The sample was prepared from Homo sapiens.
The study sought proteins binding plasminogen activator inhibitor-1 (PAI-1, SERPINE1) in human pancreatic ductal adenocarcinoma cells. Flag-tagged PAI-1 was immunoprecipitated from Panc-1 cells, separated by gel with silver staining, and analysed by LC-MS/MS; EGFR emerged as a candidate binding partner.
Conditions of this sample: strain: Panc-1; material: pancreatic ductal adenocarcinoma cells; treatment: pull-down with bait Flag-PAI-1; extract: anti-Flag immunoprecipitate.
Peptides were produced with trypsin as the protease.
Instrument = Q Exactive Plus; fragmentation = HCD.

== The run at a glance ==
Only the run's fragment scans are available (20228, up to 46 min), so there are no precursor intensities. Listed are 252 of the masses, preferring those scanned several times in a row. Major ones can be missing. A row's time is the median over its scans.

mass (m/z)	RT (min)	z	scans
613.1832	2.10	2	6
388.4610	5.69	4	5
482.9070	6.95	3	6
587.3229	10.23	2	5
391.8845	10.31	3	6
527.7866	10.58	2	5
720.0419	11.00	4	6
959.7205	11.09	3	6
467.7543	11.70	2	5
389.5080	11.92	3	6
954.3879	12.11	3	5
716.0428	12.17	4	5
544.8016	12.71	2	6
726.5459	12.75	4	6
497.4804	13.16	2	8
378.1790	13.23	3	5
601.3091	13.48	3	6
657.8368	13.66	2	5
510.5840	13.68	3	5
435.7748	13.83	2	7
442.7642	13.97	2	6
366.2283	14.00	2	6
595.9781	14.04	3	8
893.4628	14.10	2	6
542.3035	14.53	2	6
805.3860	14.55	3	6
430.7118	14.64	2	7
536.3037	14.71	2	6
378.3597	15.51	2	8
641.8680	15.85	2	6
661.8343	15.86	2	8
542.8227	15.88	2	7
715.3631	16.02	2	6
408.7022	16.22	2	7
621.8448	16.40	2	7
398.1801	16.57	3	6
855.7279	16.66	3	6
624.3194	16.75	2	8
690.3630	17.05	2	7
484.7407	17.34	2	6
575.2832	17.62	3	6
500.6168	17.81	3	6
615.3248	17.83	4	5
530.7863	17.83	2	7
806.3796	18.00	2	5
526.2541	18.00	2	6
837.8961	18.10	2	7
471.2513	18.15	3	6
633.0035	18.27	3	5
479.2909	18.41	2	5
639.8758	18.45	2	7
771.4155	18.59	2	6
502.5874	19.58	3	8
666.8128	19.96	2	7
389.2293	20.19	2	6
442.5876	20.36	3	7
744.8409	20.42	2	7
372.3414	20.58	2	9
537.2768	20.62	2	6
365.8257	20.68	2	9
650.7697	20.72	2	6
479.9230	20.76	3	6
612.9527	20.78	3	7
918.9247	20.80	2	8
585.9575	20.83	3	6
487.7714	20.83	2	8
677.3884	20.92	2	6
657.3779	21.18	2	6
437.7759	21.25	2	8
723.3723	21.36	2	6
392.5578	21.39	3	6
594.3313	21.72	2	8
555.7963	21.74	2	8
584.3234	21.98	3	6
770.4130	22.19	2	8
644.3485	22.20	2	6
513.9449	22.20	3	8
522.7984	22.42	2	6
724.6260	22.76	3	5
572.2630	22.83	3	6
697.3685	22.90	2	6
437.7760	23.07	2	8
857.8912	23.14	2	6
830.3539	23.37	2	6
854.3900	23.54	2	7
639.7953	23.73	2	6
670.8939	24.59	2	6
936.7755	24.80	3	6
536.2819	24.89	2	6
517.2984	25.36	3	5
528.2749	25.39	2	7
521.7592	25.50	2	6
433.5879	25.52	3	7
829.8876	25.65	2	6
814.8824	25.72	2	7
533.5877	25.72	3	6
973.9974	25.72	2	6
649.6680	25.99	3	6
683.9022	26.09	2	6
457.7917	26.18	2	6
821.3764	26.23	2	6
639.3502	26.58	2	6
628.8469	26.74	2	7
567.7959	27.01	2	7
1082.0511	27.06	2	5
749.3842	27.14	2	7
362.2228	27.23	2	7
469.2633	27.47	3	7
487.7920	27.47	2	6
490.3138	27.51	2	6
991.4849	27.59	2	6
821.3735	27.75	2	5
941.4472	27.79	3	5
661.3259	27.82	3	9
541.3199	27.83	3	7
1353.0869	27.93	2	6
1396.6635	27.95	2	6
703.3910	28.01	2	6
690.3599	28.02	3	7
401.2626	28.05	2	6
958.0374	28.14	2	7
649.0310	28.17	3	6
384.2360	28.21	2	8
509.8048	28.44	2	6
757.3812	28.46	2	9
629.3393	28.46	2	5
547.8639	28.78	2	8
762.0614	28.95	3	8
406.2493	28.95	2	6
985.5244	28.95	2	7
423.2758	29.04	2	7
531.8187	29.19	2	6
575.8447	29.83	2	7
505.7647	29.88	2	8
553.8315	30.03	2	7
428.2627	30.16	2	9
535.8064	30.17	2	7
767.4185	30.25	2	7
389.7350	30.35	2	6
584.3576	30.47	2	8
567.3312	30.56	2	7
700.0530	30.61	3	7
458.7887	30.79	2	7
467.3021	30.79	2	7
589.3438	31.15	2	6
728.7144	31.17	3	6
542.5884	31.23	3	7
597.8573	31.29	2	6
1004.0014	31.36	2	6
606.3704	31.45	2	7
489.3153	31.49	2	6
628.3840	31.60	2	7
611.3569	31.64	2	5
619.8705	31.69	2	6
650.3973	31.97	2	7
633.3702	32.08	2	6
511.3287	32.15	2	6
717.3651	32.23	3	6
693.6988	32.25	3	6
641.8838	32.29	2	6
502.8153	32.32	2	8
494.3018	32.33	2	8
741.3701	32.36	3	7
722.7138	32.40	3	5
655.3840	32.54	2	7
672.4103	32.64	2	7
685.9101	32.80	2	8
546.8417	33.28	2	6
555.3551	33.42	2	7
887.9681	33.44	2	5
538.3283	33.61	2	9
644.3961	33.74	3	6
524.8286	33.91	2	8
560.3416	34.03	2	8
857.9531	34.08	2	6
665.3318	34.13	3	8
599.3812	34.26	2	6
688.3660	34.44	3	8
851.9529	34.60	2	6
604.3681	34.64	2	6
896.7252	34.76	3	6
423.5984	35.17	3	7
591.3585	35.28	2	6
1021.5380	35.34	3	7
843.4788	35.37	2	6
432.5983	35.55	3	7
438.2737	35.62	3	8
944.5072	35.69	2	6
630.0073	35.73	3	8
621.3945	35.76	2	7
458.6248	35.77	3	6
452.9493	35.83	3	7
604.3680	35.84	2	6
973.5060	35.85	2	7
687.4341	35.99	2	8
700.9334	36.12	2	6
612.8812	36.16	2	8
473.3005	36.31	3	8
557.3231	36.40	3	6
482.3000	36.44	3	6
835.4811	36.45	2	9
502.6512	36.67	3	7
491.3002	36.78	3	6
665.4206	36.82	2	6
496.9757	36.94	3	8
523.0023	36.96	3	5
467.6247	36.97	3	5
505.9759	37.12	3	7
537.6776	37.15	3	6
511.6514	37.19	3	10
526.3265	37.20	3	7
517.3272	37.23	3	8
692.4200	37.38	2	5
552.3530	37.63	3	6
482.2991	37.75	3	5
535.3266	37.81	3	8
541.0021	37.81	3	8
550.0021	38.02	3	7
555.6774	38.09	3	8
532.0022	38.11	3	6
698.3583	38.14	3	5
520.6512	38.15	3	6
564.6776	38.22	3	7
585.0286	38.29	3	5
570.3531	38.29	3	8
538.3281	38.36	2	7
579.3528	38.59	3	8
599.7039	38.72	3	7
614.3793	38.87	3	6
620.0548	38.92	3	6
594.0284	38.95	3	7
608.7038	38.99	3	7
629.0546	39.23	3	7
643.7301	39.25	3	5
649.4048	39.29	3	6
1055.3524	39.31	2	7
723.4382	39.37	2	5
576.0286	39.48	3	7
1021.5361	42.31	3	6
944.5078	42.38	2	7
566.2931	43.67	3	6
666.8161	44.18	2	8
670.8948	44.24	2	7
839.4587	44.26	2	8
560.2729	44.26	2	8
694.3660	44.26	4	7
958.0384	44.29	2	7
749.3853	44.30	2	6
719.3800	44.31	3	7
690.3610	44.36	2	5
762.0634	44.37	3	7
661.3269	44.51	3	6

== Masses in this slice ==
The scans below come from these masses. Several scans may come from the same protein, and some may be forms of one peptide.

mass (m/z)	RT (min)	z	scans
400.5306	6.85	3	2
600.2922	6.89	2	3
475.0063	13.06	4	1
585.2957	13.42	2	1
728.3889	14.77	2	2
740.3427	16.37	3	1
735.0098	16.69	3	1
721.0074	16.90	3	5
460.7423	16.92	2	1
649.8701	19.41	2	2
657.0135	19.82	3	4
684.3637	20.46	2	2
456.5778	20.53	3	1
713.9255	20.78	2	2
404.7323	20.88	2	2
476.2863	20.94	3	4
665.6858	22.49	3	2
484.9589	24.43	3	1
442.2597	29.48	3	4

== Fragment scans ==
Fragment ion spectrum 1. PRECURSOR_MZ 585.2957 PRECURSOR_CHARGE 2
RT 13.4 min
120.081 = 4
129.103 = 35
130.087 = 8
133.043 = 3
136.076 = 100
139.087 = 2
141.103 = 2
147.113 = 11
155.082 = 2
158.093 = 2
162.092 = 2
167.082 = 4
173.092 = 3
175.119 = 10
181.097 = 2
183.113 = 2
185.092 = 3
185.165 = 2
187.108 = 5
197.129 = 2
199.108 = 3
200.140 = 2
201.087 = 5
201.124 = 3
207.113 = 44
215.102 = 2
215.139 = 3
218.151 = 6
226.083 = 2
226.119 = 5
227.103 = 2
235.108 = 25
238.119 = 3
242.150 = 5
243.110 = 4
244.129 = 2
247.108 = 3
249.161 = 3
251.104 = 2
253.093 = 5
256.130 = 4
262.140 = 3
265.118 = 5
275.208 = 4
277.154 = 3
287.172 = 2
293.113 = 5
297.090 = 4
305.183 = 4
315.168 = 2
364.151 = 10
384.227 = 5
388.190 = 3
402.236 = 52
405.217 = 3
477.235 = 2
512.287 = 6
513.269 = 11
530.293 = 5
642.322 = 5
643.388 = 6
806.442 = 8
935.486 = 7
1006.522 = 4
Ion assignments: y1 = 147.113, y2 = 218.151, y3 = 305.183, y4 = 402.236, y5 = 530.293, y7 = 806.442, y8 = 935.486, y9 = 1006.522, b2 = 235.108, b3 = 364.151, y1-18 = 129.103, y1-17 = 130.087, y2-18 = 200.140, y2-17 = 201.124, y3-18 = 287.172, y4-18 = 384.227, y5-18 = 512.287, y5-17 = 513.269, a2 = 207.113, int PS-18 = 167.082, int AE-28 = 173.092, int PS = 185.092, int AE = 201.087, int QP = 226.119, int PSA-18 = 238.119, int LQ = 242.150, int YL-28 = 249.161, int PSA = 256.130, int EY-28 = 265.118, int YL = 277.154, int EY = 293.113, int YLQ = 405.217, int AEYL = 477.235, imm. Y = 136.076
ID: YAEYLQPSAK
How sure: secure
Alternatives: none
Protein: DnaJ homolog subfamily C member 15 (DNAJC15, Q9Y5T4)

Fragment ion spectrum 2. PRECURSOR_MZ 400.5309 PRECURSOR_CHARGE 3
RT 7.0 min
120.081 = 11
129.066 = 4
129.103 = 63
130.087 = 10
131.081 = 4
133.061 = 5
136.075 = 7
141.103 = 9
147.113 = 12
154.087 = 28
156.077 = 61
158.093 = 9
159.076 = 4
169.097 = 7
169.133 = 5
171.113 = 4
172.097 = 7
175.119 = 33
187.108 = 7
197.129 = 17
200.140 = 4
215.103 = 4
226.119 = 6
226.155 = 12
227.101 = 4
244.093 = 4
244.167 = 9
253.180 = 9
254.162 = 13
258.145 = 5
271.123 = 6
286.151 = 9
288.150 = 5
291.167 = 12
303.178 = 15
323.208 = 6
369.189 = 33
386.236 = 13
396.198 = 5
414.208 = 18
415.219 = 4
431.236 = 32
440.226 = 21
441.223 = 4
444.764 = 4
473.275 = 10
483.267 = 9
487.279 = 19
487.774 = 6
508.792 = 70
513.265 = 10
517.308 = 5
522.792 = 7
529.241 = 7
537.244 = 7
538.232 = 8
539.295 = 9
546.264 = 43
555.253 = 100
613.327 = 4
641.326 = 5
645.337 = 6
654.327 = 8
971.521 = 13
Ion assignments: y1 = 175.119, y2 = 303.178, y3 = 431.236, y4 = 546.264, y5 = 645.337, b2 = 254.162, b3 = 369.189, b4 = 440.226, b5 = 555.253, b6 = 654.327, y1-17 = 158.093, y2-17 = 286.151, y3-17 = 414.208, y4-17 = 529.241, b5-18 = 537.244, b5-17 = 538.232
ID: RPDADVDQQR
How sure: secure
Alternatives: none
Protein: DnaJ homolog subfamily C member 15 (DNAJC15, Q9Y5T4)

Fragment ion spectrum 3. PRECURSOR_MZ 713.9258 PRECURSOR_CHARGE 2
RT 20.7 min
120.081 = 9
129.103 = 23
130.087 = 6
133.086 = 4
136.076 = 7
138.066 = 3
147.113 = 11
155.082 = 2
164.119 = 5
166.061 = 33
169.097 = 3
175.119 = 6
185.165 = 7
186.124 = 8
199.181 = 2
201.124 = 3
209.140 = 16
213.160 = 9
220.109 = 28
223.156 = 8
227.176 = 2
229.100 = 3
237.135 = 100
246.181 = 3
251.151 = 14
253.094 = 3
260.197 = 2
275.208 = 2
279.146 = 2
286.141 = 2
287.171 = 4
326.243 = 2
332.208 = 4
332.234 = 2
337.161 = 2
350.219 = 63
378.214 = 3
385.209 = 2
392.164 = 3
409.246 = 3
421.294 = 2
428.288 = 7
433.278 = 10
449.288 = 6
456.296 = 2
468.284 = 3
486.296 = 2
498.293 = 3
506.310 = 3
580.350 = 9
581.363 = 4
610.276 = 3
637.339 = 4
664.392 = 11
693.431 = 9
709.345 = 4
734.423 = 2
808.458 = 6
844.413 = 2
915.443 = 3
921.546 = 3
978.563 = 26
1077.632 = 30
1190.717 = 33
Ion assignments: y1 = 147.113, y2 = 275.208, y4 = 433.278, y5 = 580.350, y6 = 693.431, y7 = 808.458, y8 = 921.546, y9 = 978.563, y10 = 1077.632, y11 = 1190.717, y12(2+) = 664.392, b2 = 237.135, b3 = 350.219, b4 = 449.288, b5 = 506.310, b7 = 734.423, y1-18 = 129.103, y1-17 = 130.087, b3-18 = 332.208, a2 = 209.140, a4 = 421.294, int LV-28 = 185.165, int GK = 186.124, int LV = 213.160, int HL-28 = 223.156, int HL = 251.151, int GID = 286.141, int TGK = 287.171, int VGID = 385.209, imm. F = 120.081
ID: VHLVGIDIFTGKK
How sure: secure
Alternatives: none
Protein: Eukaryotic translation initiation factor 5A-1 (EIF5A, P63241) (or a close relative)

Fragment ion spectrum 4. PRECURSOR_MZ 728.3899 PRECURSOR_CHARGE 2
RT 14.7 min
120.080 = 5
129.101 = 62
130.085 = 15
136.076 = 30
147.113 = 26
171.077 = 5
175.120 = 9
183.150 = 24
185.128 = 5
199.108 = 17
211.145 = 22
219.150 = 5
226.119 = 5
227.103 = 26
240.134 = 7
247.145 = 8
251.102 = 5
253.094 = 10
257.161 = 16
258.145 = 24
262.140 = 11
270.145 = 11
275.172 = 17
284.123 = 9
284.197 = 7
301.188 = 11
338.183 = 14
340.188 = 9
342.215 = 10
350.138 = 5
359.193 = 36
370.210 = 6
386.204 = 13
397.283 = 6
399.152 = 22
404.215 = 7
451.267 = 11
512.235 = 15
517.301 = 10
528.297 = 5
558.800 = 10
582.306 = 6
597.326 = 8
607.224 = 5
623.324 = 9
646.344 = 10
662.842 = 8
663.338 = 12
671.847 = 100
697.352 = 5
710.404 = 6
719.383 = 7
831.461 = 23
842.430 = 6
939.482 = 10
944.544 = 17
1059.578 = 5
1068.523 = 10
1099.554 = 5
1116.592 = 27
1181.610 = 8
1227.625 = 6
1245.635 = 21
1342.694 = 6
Ion assignments: y1 = 147.113, y2 = 275.172, y3 = 404.215, y4 = 517.301, y5 = 646.344, y7 = 831.461, y8 = 944.544, y9 = 1059.578, y10 = 1116.592, y10(2+) = 558.800, y11 = 1245.635, y11(2+) = 623.324, y12 = 1342.694, y12(2+) = 671.847, b2 = 211.145, b3 = 340.188, b5 = 512.235, b9 = 939.482, b11 = 1181.610, y1-18 = 129.101, y1-17 = 130.085, y2-18 = 257.161, y2-17 = 258.145, y3-18 = 386.204, y11-18 = 1227.625, y12-18(2+) = 662.842, y12-17(2+) = 663.338, b11-18(2+) = 582.306, a2 = 183.150, parent-18(2+) = 719.383, int PE-28 = 199.108, int PE = 227.103, int PEG = 284.123, int PEGD = 399.152
ID: LPEGDLGKEIEQK
How sure: secure
Alternatives: none
Protein: Eukaryotic translation initiation factor 5A-1 (EIF5A, P63241) (or a close relative)

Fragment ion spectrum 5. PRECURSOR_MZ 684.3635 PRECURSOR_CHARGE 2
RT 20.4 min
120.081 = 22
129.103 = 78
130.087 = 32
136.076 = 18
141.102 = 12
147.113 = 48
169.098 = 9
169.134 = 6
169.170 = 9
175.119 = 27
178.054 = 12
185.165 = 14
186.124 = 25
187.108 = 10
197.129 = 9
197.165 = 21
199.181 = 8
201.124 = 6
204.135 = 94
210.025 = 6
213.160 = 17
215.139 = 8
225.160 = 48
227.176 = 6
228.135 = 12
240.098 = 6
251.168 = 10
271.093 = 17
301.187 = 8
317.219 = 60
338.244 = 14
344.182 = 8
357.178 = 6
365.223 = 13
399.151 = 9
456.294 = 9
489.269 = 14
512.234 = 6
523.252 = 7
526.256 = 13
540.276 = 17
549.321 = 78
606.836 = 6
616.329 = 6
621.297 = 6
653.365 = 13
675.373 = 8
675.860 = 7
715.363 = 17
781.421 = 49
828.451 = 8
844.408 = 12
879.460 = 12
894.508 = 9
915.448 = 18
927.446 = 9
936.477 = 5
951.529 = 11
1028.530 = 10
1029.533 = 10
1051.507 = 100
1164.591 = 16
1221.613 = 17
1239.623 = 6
Ion assignments: y1 = 147.113, y2 = 204.135, y3 = 317.219, y5 = 489.269, y7 = 715.363, y8 = 828.451, y10(2+) = 549.321, y11(2+) = 606.836, b2 = 271.093, b4 = 540.276, b5 = 653.365, b7 = 879.460, b8 = 936.477, b9 = 1051.507, b9(2+) = 526.256, b10 = 1164.591, b11 = 1221.613, y1-18 = 129.103, y1-17 = 130.087, y2-18 = 186.124, y2-17 = 187.108, b4-17 = 523.252, int PEGD = 399.151, int PEGDL = 512.234
ID: (+26.02)-EDLRLPEGDLGK
How sure: probable
Alternatives: none
Protein: Eukaryotic translation initiation factor 5A-1 (EIF5A, P63241) (or a close relative)

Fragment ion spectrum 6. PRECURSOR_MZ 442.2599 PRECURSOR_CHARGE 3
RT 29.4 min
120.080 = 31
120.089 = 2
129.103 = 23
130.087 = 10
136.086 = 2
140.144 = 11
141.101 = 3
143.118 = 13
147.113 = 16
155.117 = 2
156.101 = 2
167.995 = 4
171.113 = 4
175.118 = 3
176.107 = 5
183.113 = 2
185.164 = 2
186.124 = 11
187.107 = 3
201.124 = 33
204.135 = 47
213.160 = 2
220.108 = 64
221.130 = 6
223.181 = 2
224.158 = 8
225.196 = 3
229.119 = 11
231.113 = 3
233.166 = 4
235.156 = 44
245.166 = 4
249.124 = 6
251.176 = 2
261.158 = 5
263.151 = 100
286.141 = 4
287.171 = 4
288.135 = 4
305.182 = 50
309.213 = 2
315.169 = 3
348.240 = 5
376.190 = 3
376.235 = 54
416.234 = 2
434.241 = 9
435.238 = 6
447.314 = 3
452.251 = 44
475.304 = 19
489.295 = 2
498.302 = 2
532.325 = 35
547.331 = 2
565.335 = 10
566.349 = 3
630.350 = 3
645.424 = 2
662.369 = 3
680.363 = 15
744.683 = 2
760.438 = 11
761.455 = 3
Ion assignments: y1 = 147.113, y2 = 204.135, y3 = 305.182, y4 = 452.251, y5 = 565.335, y6 = 680.363, b2 = 263.151, b3 = 376.235, b4 = 475.304, b5 = 532.325, b7 = 760.438, y1-18 = 129.103, y1-17 = 130.087, y2-18 = 186.124, y2-17 = 187.107, y3-18 = 287.171, y4-18 = 434.241, y5-18 = 547.331, a2 = 235.156, a3 = 348.240, int GI-28 = 143.118, int GI = 171.113, int LV-28 = 185.164, int ID-28 = 201.124, int LV = 213.160, int FT-28 = 221.130, int ID = 229.119, int FT-18 = 231.113, int IF-28 = 233.166, int FT = 249.124, int IF = 261.158, int GID = 286.141, int DIF = 376.190, imm. F = 120.080
ID: (+26.02)-VHLVGIDIFTGK
How sure: probable
Alternatives: none
Protein: Eukaryotic translation initiation factor 5A-1 (EIF5A, P63241) (or a close relative)

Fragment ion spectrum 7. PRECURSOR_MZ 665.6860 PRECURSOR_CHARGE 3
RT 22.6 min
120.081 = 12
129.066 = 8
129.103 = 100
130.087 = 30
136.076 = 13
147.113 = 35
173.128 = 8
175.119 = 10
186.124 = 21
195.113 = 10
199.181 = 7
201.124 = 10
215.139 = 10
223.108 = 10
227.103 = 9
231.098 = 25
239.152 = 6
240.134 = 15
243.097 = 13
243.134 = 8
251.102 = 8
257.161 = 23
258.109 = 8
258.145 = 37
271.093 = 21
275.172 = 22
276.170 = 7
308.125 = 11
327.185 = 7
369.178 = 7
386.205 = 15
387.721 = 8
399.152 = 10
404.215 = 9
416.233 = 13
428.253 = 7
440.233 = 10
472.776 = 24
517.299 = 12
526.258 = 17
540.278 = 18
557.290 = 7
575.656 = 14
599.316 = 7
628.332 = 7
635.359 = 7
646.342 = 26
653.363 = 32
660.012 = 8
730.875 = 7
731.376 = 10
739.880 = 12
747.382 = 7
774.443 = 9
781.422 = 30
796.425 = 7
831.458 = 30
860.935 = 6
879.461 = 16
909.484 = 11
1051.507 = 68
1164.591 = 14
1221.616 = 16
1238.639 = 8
Relative to scan 5, this peptide measures about 627.32 Da heavier. Shared peaks include that scan's b4, b5, b7, b9, b9(2+), b10, b11 and y1. Shifted by that mass: that scan's y2 to 831.458 (y7 here).
Ion assignments: y1 = 147.113, y2 = 275.172, y3 = 404.215, y4 = 517.299, y5 = 646.342, y6 = 774.443, y6(2+) = 387.721, y7 = 831.458, y7(2+) = 416.233, y8(2+) = 472.776, y15(3+) = 575.656, b2 = 271.093, b4 = 540.278, b5 = 653.363, b5(2+) = 327.185, b7 = 879.461, b7(2+) = 440.233, b9 = 1051.507, b9(2+) = 526.258, b10 = 1164.591, b11 = 1221.616, b13(2+) = 739.880, b14(2+) = 796.425, b15(2+) = 860.935, y1-18 = 129.103, y1-17 = 130.087, y2-18 = 257.161, y2-17 = 258.145, y3-18 = 386.205, y5-18 = 628.332, b13-18(2+) = 730.875, a2 = 243.097, parent-17(3+) = 660.012, int GK = 186.124, int EI-28 = 215.139, int PE = 227.103, int EI = 243.134, int EQ = 258.109, int PEGD = 399.152, int LGKE = 428.253, b13-18(2+)+i = 731.376
ID: (+26.02)-EDLRLPEGDLGKEIEQK
How sure: probable
Alternatives: none
Protein: Eukaryotic translation initiation factor 5A-1 (EIF5A, P63241) (or a close relative)

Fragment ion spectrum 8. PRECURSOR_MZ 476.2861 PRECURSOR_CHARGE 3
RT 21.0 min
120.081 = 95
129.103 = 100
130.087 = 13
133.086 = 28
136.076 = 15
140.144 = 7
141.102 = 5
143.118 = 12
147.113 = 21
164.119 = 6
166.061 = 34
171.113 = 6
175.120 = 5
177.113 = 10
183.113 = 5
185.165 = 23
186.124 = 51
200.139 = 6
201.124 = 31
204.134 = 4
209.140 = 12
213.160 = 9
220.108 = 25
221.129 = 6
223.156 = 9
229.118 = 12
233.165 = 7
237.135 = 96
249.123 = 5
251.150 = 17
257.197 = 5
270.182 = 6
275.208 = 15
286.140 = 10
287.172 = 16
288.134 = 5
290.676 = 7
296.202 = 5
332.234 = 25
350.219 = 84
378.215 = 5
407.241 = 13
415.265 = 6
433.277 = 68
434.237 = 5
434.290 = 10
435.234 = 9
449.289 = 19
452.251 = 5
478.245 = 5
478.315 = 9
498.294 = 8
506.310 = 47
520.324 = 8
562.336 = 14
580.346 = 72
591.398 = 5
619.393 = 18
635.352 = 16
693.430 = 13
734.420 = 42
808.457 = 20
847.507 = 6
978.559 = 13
Same neutral mass as scan 3, in a different charge state and at about the same time. Shared peaks include scan 3's b7, y1, y2, y4, y5, y6, y7 and y9.
Ion assignments: y1 = 147.113, y2 = 275.208, y3 = 332.234, y4 = 433.277, y5 = 580.346, y5(2+) = 290.676, y6 = 693.430, y7 = 808.457, y9 = 978.559, b2 = 237.135, b3 = 350.219, b4 = 449.289, b5 = 506.310, b6 = 619.393, b7 = 734.420, b8 = 847.507, y1-18 = 129.103, y1-17 = 130.087, y2-18 = 257.197, y4-18 = 415.265, y5-18 = 562.336, a2 = 209.140, a5 = 478.315, a6 = 591.398, int GI-28 = 143.118, int GI = 171.113, int LV-28 = 185.165, int GK = 186.124, int ID-28 = 201.124, int LV = 213.160, int FT-28 = 221.129, int HL-28 = 223.156, int ID = 229.118, int FT = 249.123, int HL = 251.150, int LVG = 270.182, int GID = 286.140, int TGK = 287.172, int HLVG = 407.241, int FTGK = 434.237, imm. F = 120.081
ID: VHLVGIDIFTGKK
How sure: secure
Alternatives: none
Protein: Eukaryotic translation initiation factor 5A-1 (EIF5A, P63241) (or a close relative)

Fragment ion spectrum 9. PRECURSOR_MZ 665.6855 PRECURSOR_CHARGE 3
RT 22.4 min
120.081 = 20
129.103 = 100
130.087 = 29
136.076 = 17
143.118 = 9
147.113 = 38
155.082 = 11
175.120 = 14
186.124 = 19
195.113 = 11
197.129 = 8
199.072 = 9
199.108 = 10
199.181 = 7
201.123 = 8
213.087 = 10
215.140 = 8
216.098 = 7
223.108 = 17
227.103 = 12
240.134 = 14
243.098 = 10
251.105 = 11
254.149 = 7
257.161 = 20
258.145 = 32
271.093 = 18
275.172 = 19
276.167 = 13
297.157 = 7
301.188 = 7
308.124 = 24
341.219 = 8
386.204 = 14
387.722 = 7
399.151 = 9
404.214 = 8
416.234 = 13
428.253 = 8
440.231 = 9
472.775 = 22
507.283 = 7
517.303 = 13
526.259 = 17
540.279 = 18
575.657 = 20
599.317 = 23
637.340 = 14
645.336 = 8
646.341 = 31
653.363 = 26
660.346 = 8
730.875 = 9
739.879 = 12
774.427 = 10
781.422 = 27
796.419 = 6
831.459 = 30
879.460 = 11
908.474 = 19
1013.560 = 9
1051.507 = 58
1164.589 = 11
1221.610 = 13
Same precursor as scan 7 and at about the same time. The peaks in common include scan 7's y3, y4, y5, y6(2+), y7, y7(2+), y8(2+) and y15(3+).
Ion assignments: y1 = 147.113, y2 = 275.172, y3 = 404.214, y4 = 517.303, y5 = 646.341, y6(2+) = 387.722, y7 = 831.459, y7(2+) = 416.234, y8(2+) = 472.775, y15(3+) = 575.657, b2 = 271.093, b4 = 540.279, b5 = 653.363, b7 = 879.460, b7(2+) = 440.231, b9 = 1051.507, b9(2+) = 526.259, b10 = 1164.589, b11 = 1221.610, b13(2+) = 739.879, b14(2+) = 796.419, y1-18 = 129.103, y1-17 = 130.087, y2-18 = 257.161, y2-17 = 258.145, y3-18 = 386.204, b13-18(2+) = 730.875, a2 = 243.098, int GK = 186.124, int PE-28 = 199.108, int PE = 227.103, int PEGD = 399.151, int LGKE = 428.253
ID: (+26.02)-EDLRLPEGDLGKEIEQK
How sure: probable
Alternatives: none
Protein: Eukaryotic translation initiation factor 5A-1 (EIF5A, P63241) (or a close relative)

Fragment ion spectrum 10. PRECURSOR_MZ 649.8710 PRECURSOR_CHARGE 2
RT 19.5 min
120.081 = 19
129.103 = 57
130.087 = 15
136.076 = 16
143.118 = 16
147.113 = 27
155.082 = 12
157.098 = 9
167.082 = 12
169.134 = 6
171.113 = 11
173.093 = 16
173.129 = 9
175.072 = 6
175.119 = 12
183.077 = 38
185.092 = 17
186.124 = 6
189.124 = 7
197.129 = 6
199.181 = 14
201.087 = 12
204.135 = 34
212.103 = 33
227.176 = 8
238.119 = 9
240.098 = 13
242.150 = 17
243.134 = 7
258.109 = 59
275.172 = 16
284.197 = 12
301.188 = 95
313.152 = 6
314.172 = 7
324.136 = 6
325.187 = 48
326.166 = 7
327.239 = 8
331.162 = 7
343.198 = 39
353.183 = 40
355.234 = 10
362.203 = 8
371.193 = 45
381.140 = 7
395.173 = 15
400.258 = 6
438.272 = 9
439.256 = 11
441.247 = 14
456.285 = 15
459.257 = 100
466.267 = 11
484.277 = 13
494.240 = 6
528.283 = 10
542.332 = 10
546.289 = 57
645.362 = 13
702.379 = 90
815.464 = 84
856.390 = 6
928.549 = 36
Ion assignments: y1 = 147.113, y2 = 204.135, y3 = 275.172, y4 = 362.203, y5 = 459.257, y6 = 546.289, y7 = 645.362, y8 = 702.379, y9 = 815.464, y10 = 928.549, b2 = 201.087, b3 = 258.109, b4 = 371.193, b5 = 484.277, y1-18 = 129.103, y1-17 = 130.087, y2-18 = 186.124, y5-18 = 441.247, y6-18 = 528.283, b2-18 = 183.077, b3-18 = 240.098, b4-18 = 353.183, b5-18 = 466.267, a2 = 173.093, a4 = 343.198, a5 = 456.285, int GL-28 = 143.118, int GV = 157.098, int SP-18 = 167.082, int GL = 171.113, int SP = 185.092, int LI-28 = 199.181, int LI = 227.176, int AGL = 242.150, int GLI = 284.197, int PSAG = 313.152, int AGLI = 355.234
ID: EAGLILGVSPSAGK
How sure: secure
Alternatives: none
Protein: DnaJ homolog subfamily C member 15 (DNAJC15, Q9Y5T4)

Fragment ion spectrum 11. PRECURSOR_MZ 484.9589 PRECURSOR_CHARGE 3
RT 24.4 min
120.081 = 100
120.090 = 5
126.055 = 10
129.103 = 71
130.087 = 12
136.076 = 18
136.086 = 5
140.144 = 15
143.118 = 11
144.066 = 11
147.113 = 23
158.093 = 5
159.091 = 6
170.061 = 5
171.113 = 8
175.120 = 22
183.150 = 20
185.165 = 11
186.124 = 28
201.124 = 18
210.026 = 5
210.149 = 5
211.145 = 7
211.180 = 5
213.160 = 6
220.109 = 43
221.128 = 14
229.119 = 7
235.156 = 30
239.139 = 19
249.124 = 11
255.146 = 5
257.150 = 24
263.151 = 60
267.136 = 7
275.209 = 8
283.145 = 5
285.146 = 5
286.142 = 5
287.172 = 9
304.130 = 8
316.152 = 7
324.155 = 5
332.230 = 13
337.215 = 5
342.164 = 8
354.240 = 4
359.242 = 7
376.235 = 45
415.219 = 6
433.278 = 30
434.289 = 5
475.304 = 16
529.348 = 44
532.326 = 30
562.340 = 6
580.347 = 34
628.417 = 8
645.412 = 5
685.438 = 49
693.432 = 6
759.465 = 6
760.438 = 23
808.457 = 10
Relative to scan 3, this peptide measures about 26.02 Da heavier. Shared peaks include that scan's y1, y2, y4, y5, y6 and y7. Shifted by that mass: that scan's b2 to 263.151, b3 to 376.235, b4 to 475.304, b5 to 532.326, b7 to 760.438.
Ion assignments: y1 = 147.113, y2 = 275.209, y3 = 332.230, y4 = 433.278, y5 = 580.347, y6 = 693.432, y7 = 808.457, b2 = 263.151, b3 = 376.235, b4 = 475.304, b5 = 532.326, b6 = 645.412, b7 = 760.438, y1-18 = 129.103, y1-17 = 130.087, y5-18 = 562.340, a2 = 235.156, int GI-28 = 143.118, int GI = 171.113, int LV-28 = 185.165, int GK = 186.124, int ID-28 = 201.124, int LV = 213.160, int FT-28 = 221.128, int ID = 229.119, int FT = 249.124, int GID = 286.142, int TGK = 287.172, imm. F = 120.081
ID: (+26.02)-VHLVGIDIFTGKK
How sure: probable
Alternatives: none
Protein: Eukaryotic translation initiation factor 5A-1 (EIF5A, P63241) (or a close relative)

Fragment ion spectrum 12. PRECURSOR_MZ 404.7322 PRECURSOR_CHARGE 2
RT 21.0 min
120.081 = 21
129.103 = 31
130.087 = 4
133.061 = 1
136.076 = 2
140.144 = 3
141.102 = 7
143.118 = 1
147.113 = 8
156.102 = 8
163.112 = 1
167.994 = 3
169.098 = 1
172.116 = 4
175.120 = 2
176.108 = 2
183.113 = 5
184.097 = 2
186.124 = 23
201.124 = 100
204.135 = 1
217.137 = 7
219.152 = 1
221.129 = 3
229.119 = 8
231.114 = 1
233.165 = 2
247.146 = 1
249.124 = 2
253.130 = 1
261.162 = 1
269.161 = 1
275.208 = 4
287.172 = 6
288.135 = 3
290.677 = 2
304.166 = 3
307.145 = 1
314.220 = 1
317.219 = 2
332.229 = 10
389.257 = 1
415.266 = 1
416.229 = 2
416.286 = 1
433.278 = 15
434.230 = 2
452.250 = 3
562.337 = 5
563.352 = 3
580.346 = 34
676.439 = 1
Against scan 8, this peptide measures about 618.39 Da lighter. Shared peaks include that scan's y1, y2, y3, y4, y5 and y5(2+). Shifted by that mass: scan 8's b8 to 229.119 (b2 here).
Ion assignments: y1 = 147.113, y2 = 275.208, y3 = 332.229, y4 = 433.278, y5 = 580.346, y5(2+) = 290.677, b2 = 229.119, y1-18 = 129.103, y1-17 = 130.087, y3-18 = 314.220, y4-18 = 415.266, y5-18 = 562.337, a2 = 201.124, int GK = 186.124, int FT-28 = 221.129, int FT-18 = 231.114, int IF-28 = 233.165, int FT = 249.124, int IF = 261.162, int TGK-18 = 269.161, int TGK = 287.172, imm. F = 120.081
ID: DIFTGKK
How sure: secure
Alternatives: none
Protein: Eukaryotic translation initiation factor 5A-1 (EIF5A, P63241) (or a close relative)

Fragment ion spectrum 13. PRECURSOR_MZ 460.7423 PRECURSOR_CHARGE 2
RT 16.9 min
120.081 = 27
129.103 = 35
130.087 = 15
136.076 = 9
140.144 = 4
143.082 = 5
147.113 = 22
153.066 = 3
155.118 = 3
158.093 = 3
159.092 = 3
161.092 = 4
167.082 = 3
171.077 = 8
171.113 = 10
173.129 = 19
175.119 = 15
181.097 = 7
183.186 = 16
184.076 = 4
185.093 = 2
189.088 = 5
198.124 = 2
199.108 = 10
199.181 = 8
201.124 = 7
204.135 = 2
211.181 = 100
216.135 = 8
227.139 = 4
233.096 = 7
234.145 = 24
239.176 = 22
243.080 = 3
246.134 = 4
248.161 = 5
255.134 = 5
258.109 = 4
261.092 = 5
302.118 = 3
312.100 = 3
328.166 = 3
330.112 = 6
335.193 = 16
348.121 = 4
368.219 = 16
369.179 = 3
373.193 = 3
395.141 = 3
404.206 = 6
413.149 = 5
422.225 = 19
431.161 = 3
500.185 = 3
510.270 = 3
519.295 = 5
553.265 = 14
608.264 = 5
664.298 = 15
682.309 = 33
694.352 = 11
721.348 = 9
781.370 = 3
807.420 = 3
Ion assignments: y1 = 147.113, y2 = 234.145, y3 = 335.193, y4 = 422.225, y5 = 553.265, y6 = 682.309, y7 = 781.370, b2 = 239.176, b3 = 368.219, y1-18 = 129.103, y1-17 = 130.087, y2-18 = 216.135, y6-18 = 664.298, a2 = 211.181, int ST-28 = 161.092, int ST-18 = 171.077, int ST = 189.088, int EM-28 = 233.096, int EM-18 = 243.080, int EM = 261.092, int EMS-18 = 330.112, int EMS = 348.121
ID: (+26.02)-IVEMSTSK
How sure: probable
Alternatives: none
Protein: Eukaryotic translation initiation factor 5A-1 (EIF5A, P63241) (or a close relative)

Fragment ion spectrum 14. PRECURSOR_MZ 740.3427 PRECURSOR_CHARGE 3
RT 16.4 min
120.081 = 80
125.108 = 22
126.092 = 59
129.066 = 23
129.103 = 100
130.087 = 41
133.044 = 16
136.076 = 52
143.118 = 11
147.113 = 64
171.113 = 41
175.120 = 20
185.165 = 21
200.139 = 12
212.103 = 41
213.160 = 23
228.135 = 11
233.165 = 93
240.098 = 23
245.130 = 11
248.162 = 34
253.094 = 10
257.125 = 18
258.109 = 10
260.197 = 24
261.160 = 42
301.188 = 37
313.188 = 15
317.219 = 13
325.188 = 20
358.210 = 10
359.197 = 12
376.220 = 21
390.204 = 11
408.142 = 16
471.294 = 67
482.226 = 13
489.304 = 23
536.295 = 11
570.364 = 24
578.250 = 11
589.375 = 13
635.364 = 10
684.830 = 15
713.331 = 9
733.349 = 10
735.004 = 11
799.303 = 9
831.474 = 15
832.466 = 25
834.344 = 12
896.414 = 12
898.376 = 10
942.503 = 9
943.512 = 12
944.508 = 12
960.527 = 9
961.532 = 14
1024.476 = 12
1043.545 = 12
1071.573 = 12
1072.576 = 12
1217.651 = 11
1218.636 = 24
Ion assignments: y1 = 147.113, y2 = 260.197, y4 = 471.294, y5 = 570.364, y12(2+) = 684.830, b1 = 171.113, b4 = 578.250, y1-18 = 129.103, y1-17 = 130.087, a1 = 143.118, int PNI = 325.188, int YED = 408.142, imm. C(cam) = 133.044, imm. Y = 136.076
ID: (+42.01)-KYEDIC(+57.02)PSTHNM(+15.99)DVPNIK
How sure: uncertain
Alternatives: none
Protein: Eukaryotic translation initiation factor 5A-1 (EIF5A, P63241) (or a close relative), if the peptide is right

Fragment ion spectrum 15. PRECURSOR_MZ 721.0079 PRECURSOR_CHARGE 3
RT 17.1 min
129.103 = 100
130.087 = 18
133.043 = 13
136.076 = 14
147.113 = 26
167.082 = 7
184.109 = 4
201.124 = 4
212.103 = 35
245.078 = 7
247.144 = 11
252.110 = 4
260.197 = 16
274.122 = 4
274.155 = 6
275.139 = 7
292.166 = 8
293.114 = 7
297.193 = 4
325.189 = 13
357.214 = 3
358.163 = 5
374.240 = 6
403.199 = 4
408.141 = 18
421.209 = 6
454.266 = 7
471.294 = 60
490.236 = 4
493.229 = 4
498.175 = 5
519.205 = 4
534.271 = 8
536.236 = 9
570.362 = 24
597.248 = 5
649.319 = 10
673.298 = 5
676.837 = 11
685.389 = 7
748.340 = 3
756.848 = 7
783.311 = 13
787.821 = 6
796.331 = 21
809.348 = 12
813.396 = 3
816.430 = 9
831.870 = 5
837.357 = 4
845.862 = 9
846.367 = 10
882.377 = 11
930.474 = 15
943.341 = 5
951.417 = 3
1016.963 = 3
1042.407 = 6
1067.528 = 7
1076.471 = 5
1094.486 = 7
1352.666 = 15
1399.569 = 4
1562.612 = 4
Ion assignments: y1 = 147.113, y2 = 260.197, y3 = 374.240, y4 = 471.294, y5 = 570.362, y6 = 685.389, y7 = 816.430, y8 = 930.474, y9 = 1067.528, y9(2+) = 534.271, y12 = 1352.666, y12(2+) = 676.837, y13(2+) = 756.848, y14(2+) = 813.396, y17(2+) = 1016.963, b2 = 292.166, b3 = 421.209, b4 = 536.236, b5 = 649.319, b6 = 809.348, b9 = 1094.486, b11(2+) = 673.298, b13(2+) = 796.331, b14(2+) = 845.862, b16(2+) = 951.417, y1-18 = 129.103, y1-17 = 130.087, y3-17 = 357.214, y4-17 = 454.266, y13-17(2+) = 748.340, b2-18 = 274.155, b2-17 = 275.139, b3-18 = 403.199, b4-17 = 519.205, b9-18 = 1076.471, b13-17(2+) = 787.821, b14-17(2+) = 837.357, int PN-28 = 184.109, int PN = 212.103, int ED = 245.078, int HN = 252.110, int IC(+57.02) = 274.122, int YE = 293.114, int PNI = 325.189, int EDI = 358.163, int YED = 408.141, int HNMD = 498.175, imm. C(cam) = 133.043, imm. Y = 136.076, b14(2+)+i = 846.367
ID: KYEDIC(+57.02)PSTHNMDVPNIK
How sure: secure
Alternatives: none
Protein: Eukaryotic translation initiation factor 5A-1 (EIF5A, P63241) (or a close relative)

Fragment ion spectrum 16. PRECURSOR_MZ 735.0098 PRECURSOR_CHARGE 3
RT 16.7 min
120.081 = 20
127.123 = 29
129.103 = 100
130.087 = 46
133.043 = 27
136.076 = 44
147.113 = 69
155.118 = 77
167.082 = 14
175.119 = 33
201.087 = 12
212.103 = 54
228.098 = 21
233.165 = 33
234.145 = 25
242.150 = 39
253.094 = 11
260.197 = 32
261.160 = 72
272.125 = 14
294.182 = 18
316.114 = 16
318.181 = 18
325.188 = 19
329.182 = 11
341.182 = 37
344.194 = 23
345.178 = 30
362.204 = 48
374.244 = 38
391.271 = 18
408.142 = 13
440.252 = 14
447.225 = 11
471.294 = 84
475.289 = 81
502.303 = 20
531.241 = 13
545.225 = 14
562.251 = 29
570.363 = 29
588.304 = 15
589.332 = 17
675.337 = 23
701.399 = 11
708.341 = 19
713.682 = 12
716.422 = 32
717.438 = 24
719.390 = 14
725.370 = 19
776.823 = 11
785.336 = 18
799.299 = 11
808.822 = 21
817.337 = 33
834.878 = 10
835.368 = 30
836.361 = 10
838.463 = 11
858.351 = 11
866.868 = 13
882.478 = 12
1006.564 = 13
Against scan 15, the neutral mass is about 42.01 Da heavier. Recurring here: that scan's y1, y2, y3, y4 and y5. Shifted by that mass, divided by the ion's charge: scan 15's b13(2+) to 817.337, b14(2+) to 866.868.
Ion assignments: y1 = 147.113, y2 = 260.197, y3 = 374.244, y4 = 471.294, y5 = 570.363, b1 = 155.118, b2 = 318.181, b3 = 447.225, b4 = 562.251, b5 = 675.337, b6 = 835.368, b13(2+) = 817.337, b14(2+) = 866.868, y1-18 = 129.103, y1-17 = 130.087, b4-17 = 545.225, b13-17(2+) = 808.822, b14-17(2+) = 858.351, a1 = 127.123, parent-64(3+) = 713.682, int PNI = 325.188, int YED = 408.142, imm. C(cam) = 133.043, imm. Y = 136.076
ID: (+26.02)-KYEDIC(+57.02)PSTHNM(+15.99)DVPNIK
How sure: probable
Alternatives: none
Protein: Eukaryotic translation initiation factor 5A-1 (EIF5A, P63241) (or a close relative)

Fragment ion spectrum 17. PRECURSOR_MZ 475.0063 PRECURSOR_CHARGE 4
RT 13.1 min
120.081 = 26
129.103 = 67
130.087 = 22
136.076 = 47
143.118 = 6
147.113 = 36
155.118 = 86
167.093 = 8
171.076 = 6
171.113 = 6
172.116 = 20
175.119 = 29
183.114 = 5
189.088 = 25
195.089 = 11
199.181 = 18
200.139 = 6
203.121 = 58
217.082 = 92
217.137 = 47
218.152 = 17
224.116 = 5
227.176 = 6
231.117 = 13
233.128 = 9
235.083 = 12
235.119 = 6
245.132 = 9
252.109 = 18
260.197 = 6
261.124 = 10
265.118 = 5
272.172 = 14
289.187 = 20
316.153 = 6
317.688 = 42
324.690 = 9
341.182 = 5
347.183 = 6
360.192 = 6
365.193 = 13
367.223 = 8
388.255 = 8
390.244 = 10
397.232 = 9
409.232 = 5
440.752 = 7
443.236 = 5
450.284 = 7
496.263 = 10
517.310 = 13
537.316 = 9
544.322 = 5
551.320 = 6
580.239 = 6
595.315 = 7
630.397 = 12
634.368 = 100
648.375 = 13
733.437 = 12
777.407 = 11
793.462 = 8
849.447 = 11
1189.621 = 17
Ion assignments: y1 = 147.113, y2 = 218.152, y3 = 289.187, y4 = 388.255, y5 = 551.320, y6 = 648.375, y6(2+) = 324.690, y9 = 849.447, y12 = 1189.621, y12(2+) = 595.315, y15(2+) = 777.407, b2 = 231.117, y1-18 = 129.103, y1-17 = 130.087, y2-18 = 200.139, a2 = 203.121, int PDK = 341.182, int PYV = 360.192, int LNH = 365.193, imm. Y = 136.076
ID: VMILNHPDKGGSPYVAAK
How sure: secure
Alternatives: none
Protein: DnaJ homolog subfamily C member 15 (DNAJC15, Q9Y5T4)

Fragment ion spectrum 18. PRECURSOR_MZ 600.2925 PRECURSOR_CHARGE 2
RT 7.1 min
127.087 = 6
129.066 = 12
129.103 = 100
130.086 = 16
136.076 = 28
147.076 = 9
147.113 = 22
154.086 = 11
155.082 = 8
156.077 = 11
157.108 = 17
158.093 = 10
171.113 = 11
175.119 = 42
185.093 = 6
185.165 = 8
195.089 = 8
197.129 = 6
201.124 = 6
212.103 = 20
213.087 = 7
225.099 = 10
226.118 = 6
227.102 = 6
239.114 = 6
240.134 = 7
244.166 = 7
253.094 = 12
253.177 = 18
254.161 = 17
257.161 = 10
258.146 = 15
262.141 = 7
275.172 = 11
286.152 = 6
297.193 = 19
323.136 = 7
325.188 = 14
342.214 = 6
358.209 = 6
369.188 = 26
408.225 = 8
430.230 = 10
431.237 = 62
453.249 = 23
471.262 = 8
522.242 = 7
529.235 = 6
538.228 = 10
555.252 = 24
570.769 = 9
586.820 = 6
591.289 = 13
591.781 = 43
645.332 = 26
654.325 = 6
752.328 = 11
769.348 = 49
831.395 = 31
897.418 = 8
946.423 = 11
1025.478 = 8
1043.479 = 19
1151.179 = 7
Same neutral mass as scan 2, at another charge and at about the same time. Recurring here: that scan's b2, b3, b5, b6, y1, y3 and y5.
Ion assignments: y1 = 175.119, y3 = 431.237, y5 = 645.332, y7 = 831.395, y8 = 946.423, y9 = 1043.479, y9(2+) = 522.242, b2 = 254.161, b3 = 369.188, b5 = 555.252, b6 = 654.325, b7 = 769.348, y1-18 = 157.108, y1-17 = 158.093, y2-17 = 286.152, y4-17 = 529.235, b5-17 = 538.228, b7-17 = 752.328, parent-18(2+) = 591.289, parent-17(2+) = 591.781, int PD-28 = 185.093, int PD = 213.087
ID: RPDADVDQQR
How sure: secure
Alternatives: none
Protein: DnaJ homolog subfamily C member 15 (DNAJC15, Q9Y5T4)

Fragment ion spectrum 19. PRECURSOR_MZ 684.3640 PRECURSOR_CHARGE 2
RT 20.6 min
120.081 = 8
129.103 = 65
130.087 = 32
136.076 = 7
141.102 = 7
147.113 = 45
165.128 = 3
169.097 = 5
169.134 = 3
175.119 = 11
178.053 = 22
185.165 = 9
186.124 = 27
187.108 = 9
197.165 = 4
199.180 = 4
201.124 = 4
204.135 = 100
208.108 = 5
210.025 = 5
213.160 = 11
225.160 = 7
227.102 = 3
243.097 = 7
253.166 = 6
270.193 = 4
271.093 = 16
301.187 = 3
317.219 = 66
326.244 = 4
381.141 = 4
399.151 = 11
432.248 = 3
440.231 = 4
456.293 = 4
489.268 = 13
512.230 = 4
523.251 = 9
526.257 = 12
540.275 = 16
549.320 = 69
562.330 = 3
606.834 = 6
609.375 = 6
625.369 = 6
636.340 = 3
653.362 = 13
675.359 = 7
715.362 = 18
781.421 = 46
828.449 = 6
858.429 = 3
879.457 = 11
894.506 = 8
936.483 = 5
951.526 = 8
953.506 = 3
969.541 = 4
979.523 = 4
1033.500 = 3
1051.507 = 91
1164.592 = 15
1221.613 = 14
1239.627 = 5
The same precursor as scan 5 and at about the same time. Recurring here: scan 5's y1, y2, y3, y5, y7, y8, y10(2+) and y11(2+).
Ion assignments: y1 = 147.113, y2 = 204.135, y3 = 317.219, y4 = 432.248, y5 = 489.268, y7 = 715.362, y8 = 828.449, y10(2+) = 549.320, y11(2+) = 606.834, b2 = 271.093, b4 = 540.275, b5 = 653.362, b7 = 879.457, b7(2+) = 440.231, b8 = 936.483, b9 = 1051.507, b9(2+) = 526.257, b10 = 1164.592, b11 = 1221.613, y1-18 = 129.103, y1-17 = 130.087, y2-18 = 186.124, y2-17 = 187.108, b4-17 = 523.251, b5-17 = 636.340, b9-18 = 1033.500, a2 = 243.097, a5 = 625.369, parent-18(2+) = 675.359, int PE = 227.102, int LR = 270.193, int PEGD = 399.151
ID: (+26.02)-EDLRLPEGDLGK
How sure: probable
Alternatives: none
Protein: Eukaryotic translation initiation factor 5A-1 (EIF5A, P63241) (or a close relative)

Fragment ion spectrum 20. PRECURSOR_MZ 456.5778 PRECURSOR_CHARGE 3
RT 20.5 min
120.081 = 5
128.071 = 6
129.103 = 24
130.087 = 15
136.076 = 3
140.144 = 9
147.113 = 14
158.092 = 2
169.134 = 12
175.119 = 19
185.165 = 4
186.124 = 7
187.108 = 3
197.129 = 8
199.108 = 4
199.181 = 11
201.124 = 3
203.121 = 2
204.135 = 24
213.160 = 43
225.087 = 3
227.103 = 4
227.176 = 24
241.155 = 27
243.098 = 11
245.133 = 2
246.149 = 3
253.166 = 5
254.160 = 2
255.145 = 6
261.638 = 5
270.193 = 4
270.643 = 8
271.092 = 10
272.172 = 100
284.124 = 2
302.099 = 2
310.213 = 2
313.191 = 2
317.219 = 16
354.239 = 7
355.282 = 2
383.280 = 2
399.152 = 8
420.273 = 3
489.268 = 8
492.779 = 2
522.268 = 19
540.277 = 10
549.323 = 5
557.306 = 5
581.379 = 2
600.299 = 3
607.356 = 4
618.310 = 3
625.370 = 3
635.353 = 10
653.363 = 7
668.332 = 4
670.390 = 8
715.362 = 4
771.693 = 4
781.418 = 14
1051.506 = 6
The same neutral mass as scan 5, in a different charge state and at about the same time. Recurring here: scan 5's b5, b9, y1, y2, y3, y5, y7 and y10(2+).
Ion assignments: y1 = 147.113, y2 = 204.135, y3 = 317.219, y5 = 489.268, y6 = 618.310, y7 = 715.362, y9(2+) = 492.779, y10(2+) = 549.323, b2 = 271.092, b4 = 540.277, b4(2+) = 270.643, b5 = 653.363, b9 = 1051.506, y1-18 = 129.103, y1-17 = 130.087, y2-18 = 186.124, y2-17 = 187.108, y6-18 = 600.299, b4-18 = 522.268, b4-18(2+) = 261.638, b5-18 = 635.353, a1 = 128.071, a2 = 243.098, a5 = 625.370, int PEG = 284.124, int EGD = 302.099, int LRL = 383.280, int PEGD = 399.152
ID: (+26.02)-EDLRLPEGDLGK
How sure: probable
Alternatives: none
Protein: Eukaryotic translation initiation factor 5A-1 (EIF5A, P63241) (or a close relative)

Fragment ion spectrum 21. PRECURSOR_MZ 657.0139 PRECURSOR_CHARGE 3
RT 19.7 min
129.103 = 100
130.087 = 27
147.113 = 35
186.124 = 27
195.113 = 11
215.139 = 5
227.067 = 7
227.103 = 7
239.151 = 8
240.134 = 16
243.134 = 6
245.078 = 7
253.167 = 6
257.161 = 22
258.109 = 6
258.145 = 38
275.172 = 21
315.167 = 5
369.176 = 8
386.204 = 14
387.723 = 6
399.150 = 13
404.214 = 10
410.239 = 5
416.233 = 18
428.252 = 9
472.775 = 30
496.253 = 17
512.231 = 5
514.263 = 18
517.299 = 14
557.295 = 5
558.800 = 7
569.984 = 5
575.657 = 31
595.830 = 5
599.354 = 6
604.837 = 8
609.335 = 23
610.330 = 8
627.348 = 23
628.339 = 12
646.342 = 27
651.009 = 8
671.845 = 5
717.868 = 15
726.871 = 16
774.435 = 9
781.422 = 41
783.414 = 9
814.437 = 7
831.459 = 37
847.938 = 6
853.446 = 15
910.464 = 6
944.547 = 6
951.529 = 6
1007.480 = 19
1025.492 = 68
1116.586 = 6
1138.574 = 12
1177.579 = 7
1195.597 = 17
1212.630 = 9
Relative to scan 9, this peptide measures about 26.01 Da lighter. Recurring here: that scan's y3, y4, y5, y6(2+), y7, y7(2+), y8(2+) and y15(3+). Shifted by that mass: scan 9's b2 to 245.078, b4 to 514.263, b5 to 627.348, b7 to 853.446, b9 to 1025.492.
Ion assignments: y1 = 147.113, y2 = 275.172, y3 = 404.214, y4 = 517.299, y5 = 646.342, y6 = 774.435, y6(2+) = 387.723, y7 = 831.459, y7(2+) = 416.233, y8 = 944.547, y8(2+) = 472.775, y10 = 1116.586, y10(2+) = 558.800, y12(2+) = 671.845, y15(3+) = 575.657, b2 = 245.078, b4 = 514.263, b5 = 627.348, b7 = 853.446, b8 = 910.464, b9 = 1025.492, b10 = 1138.574, b11 = 1195.597, b13(2+) = 726.871, b14(2+) = 783.414, b15(2+) = 847.938, y1-18 = 129.103, y1-17 = 130.087, y2-18 = 257.161, y2-17 = 258.145, y3-18 = 386.204, y7-17 = 814.437, b2-18 = 227.067, b4-18 = 496.253, b5-18 = 609.335, b9-18 = 1007.480, b11-18 = 1177.579, b13-18(2+) = 717.868, a5 = 599.354, parent-18(3+) = 651.009, int GK = 186.124, int EI-28 = 215.139, int PE = 227.103, int EI = 243.134, int EQ = 258.109, int GKE = 315.167, int PEGD = 399.150, int LGKE = 428.252
ID: EDLRLPEGDLGKEIEQK
How sure: secure
Alternatives: none
Protein: Eukaryotic translation initiation factor 5A-1 (EIF5A, P63241) (or a close relative)

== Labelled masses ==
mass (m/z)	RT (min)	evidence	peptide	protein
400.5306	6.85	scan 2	RPDADVDQQR	DNAJC15
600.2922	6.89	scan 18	RPDADVDQQR	DNAJC15
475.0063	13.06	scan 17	VMILNHPDKGGSPYVAAK	DNAJC15
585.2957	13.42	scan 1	YAEYLQPSAK	DNAJC15
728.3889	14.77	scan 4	LPEGDLGKEIEQK	EIF5A (or a close relative)
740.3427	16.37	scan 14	(+42.01)-KYEDIC(+57.02)PSTHNM(+15.99)DVPNIK (only a guess)	EIF5A (or a close relative), if the peptide is right
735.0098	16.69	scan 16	(+26.02)-KYEDIC(+57.02)PSTHNM(+15.99)DVPNIK	EIF5A (or a close relative)
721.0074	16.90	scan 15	KYEDIC(+57.02)PSTHNMDVPNIK	EIF5A (or a close relative)
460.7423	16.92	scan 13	(+26.02)-IVEMSTSK	EIF5A (or a close relative)
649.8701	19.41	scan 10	EAGLILGVSPSAGK	DNAJC15
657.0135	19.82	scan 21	EDLRLPEGDLGKEIEQK	EIF5A (or a close relative)
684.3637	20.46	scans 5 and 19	(+26.02)-EDLRLPEGDLGK	EIF5A (or a close relative)
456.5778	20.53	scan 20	(+26.02)-EDLRLPEGDLGK	EIF5A (or a close relative)
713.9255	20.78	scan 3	VHLVGIDIFTGKK	EIF5A (or a close relative)
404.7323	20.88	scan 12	DIFTGKK	EIF5A (or a close relative)
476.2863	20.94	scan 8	VHLVGIDIFTGKK	EIF5A (or a close relative)
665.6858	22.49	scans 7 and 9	(+26.02)-EDLRLPEGDLGKEIEQK	EIF5A (or a close relative)
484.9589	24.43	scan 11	(+26.02)-VHLVGIDIFTGKK	EIF5A (or a close relative)
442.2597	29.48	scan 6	(+26.02)-VHLVGIDIFTGK	EIF5A (or a close relative)

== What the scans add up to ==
- Scans 1, 2, 10, 17 and 18: 4 peptides of DnaJ homolog subfamily C member 15 (DNAJC15, Q9Y5T4). These scans cover residues 16-35, 96-109 and 119-136 of its 150 residues.
- Scans 3, 4, 5, 6, 7, 8, 9, 11, 12, 13, 15, 16, 19, 20 and 21: 8 peptides of Eukaryotic translation initiation factor 5A-1 (EIF5A, P63241). These scans cover residues 40-47, 56-85 and 110-126 of its 154 residues. Each could also come from a close relative. Scan 14 may belong here too.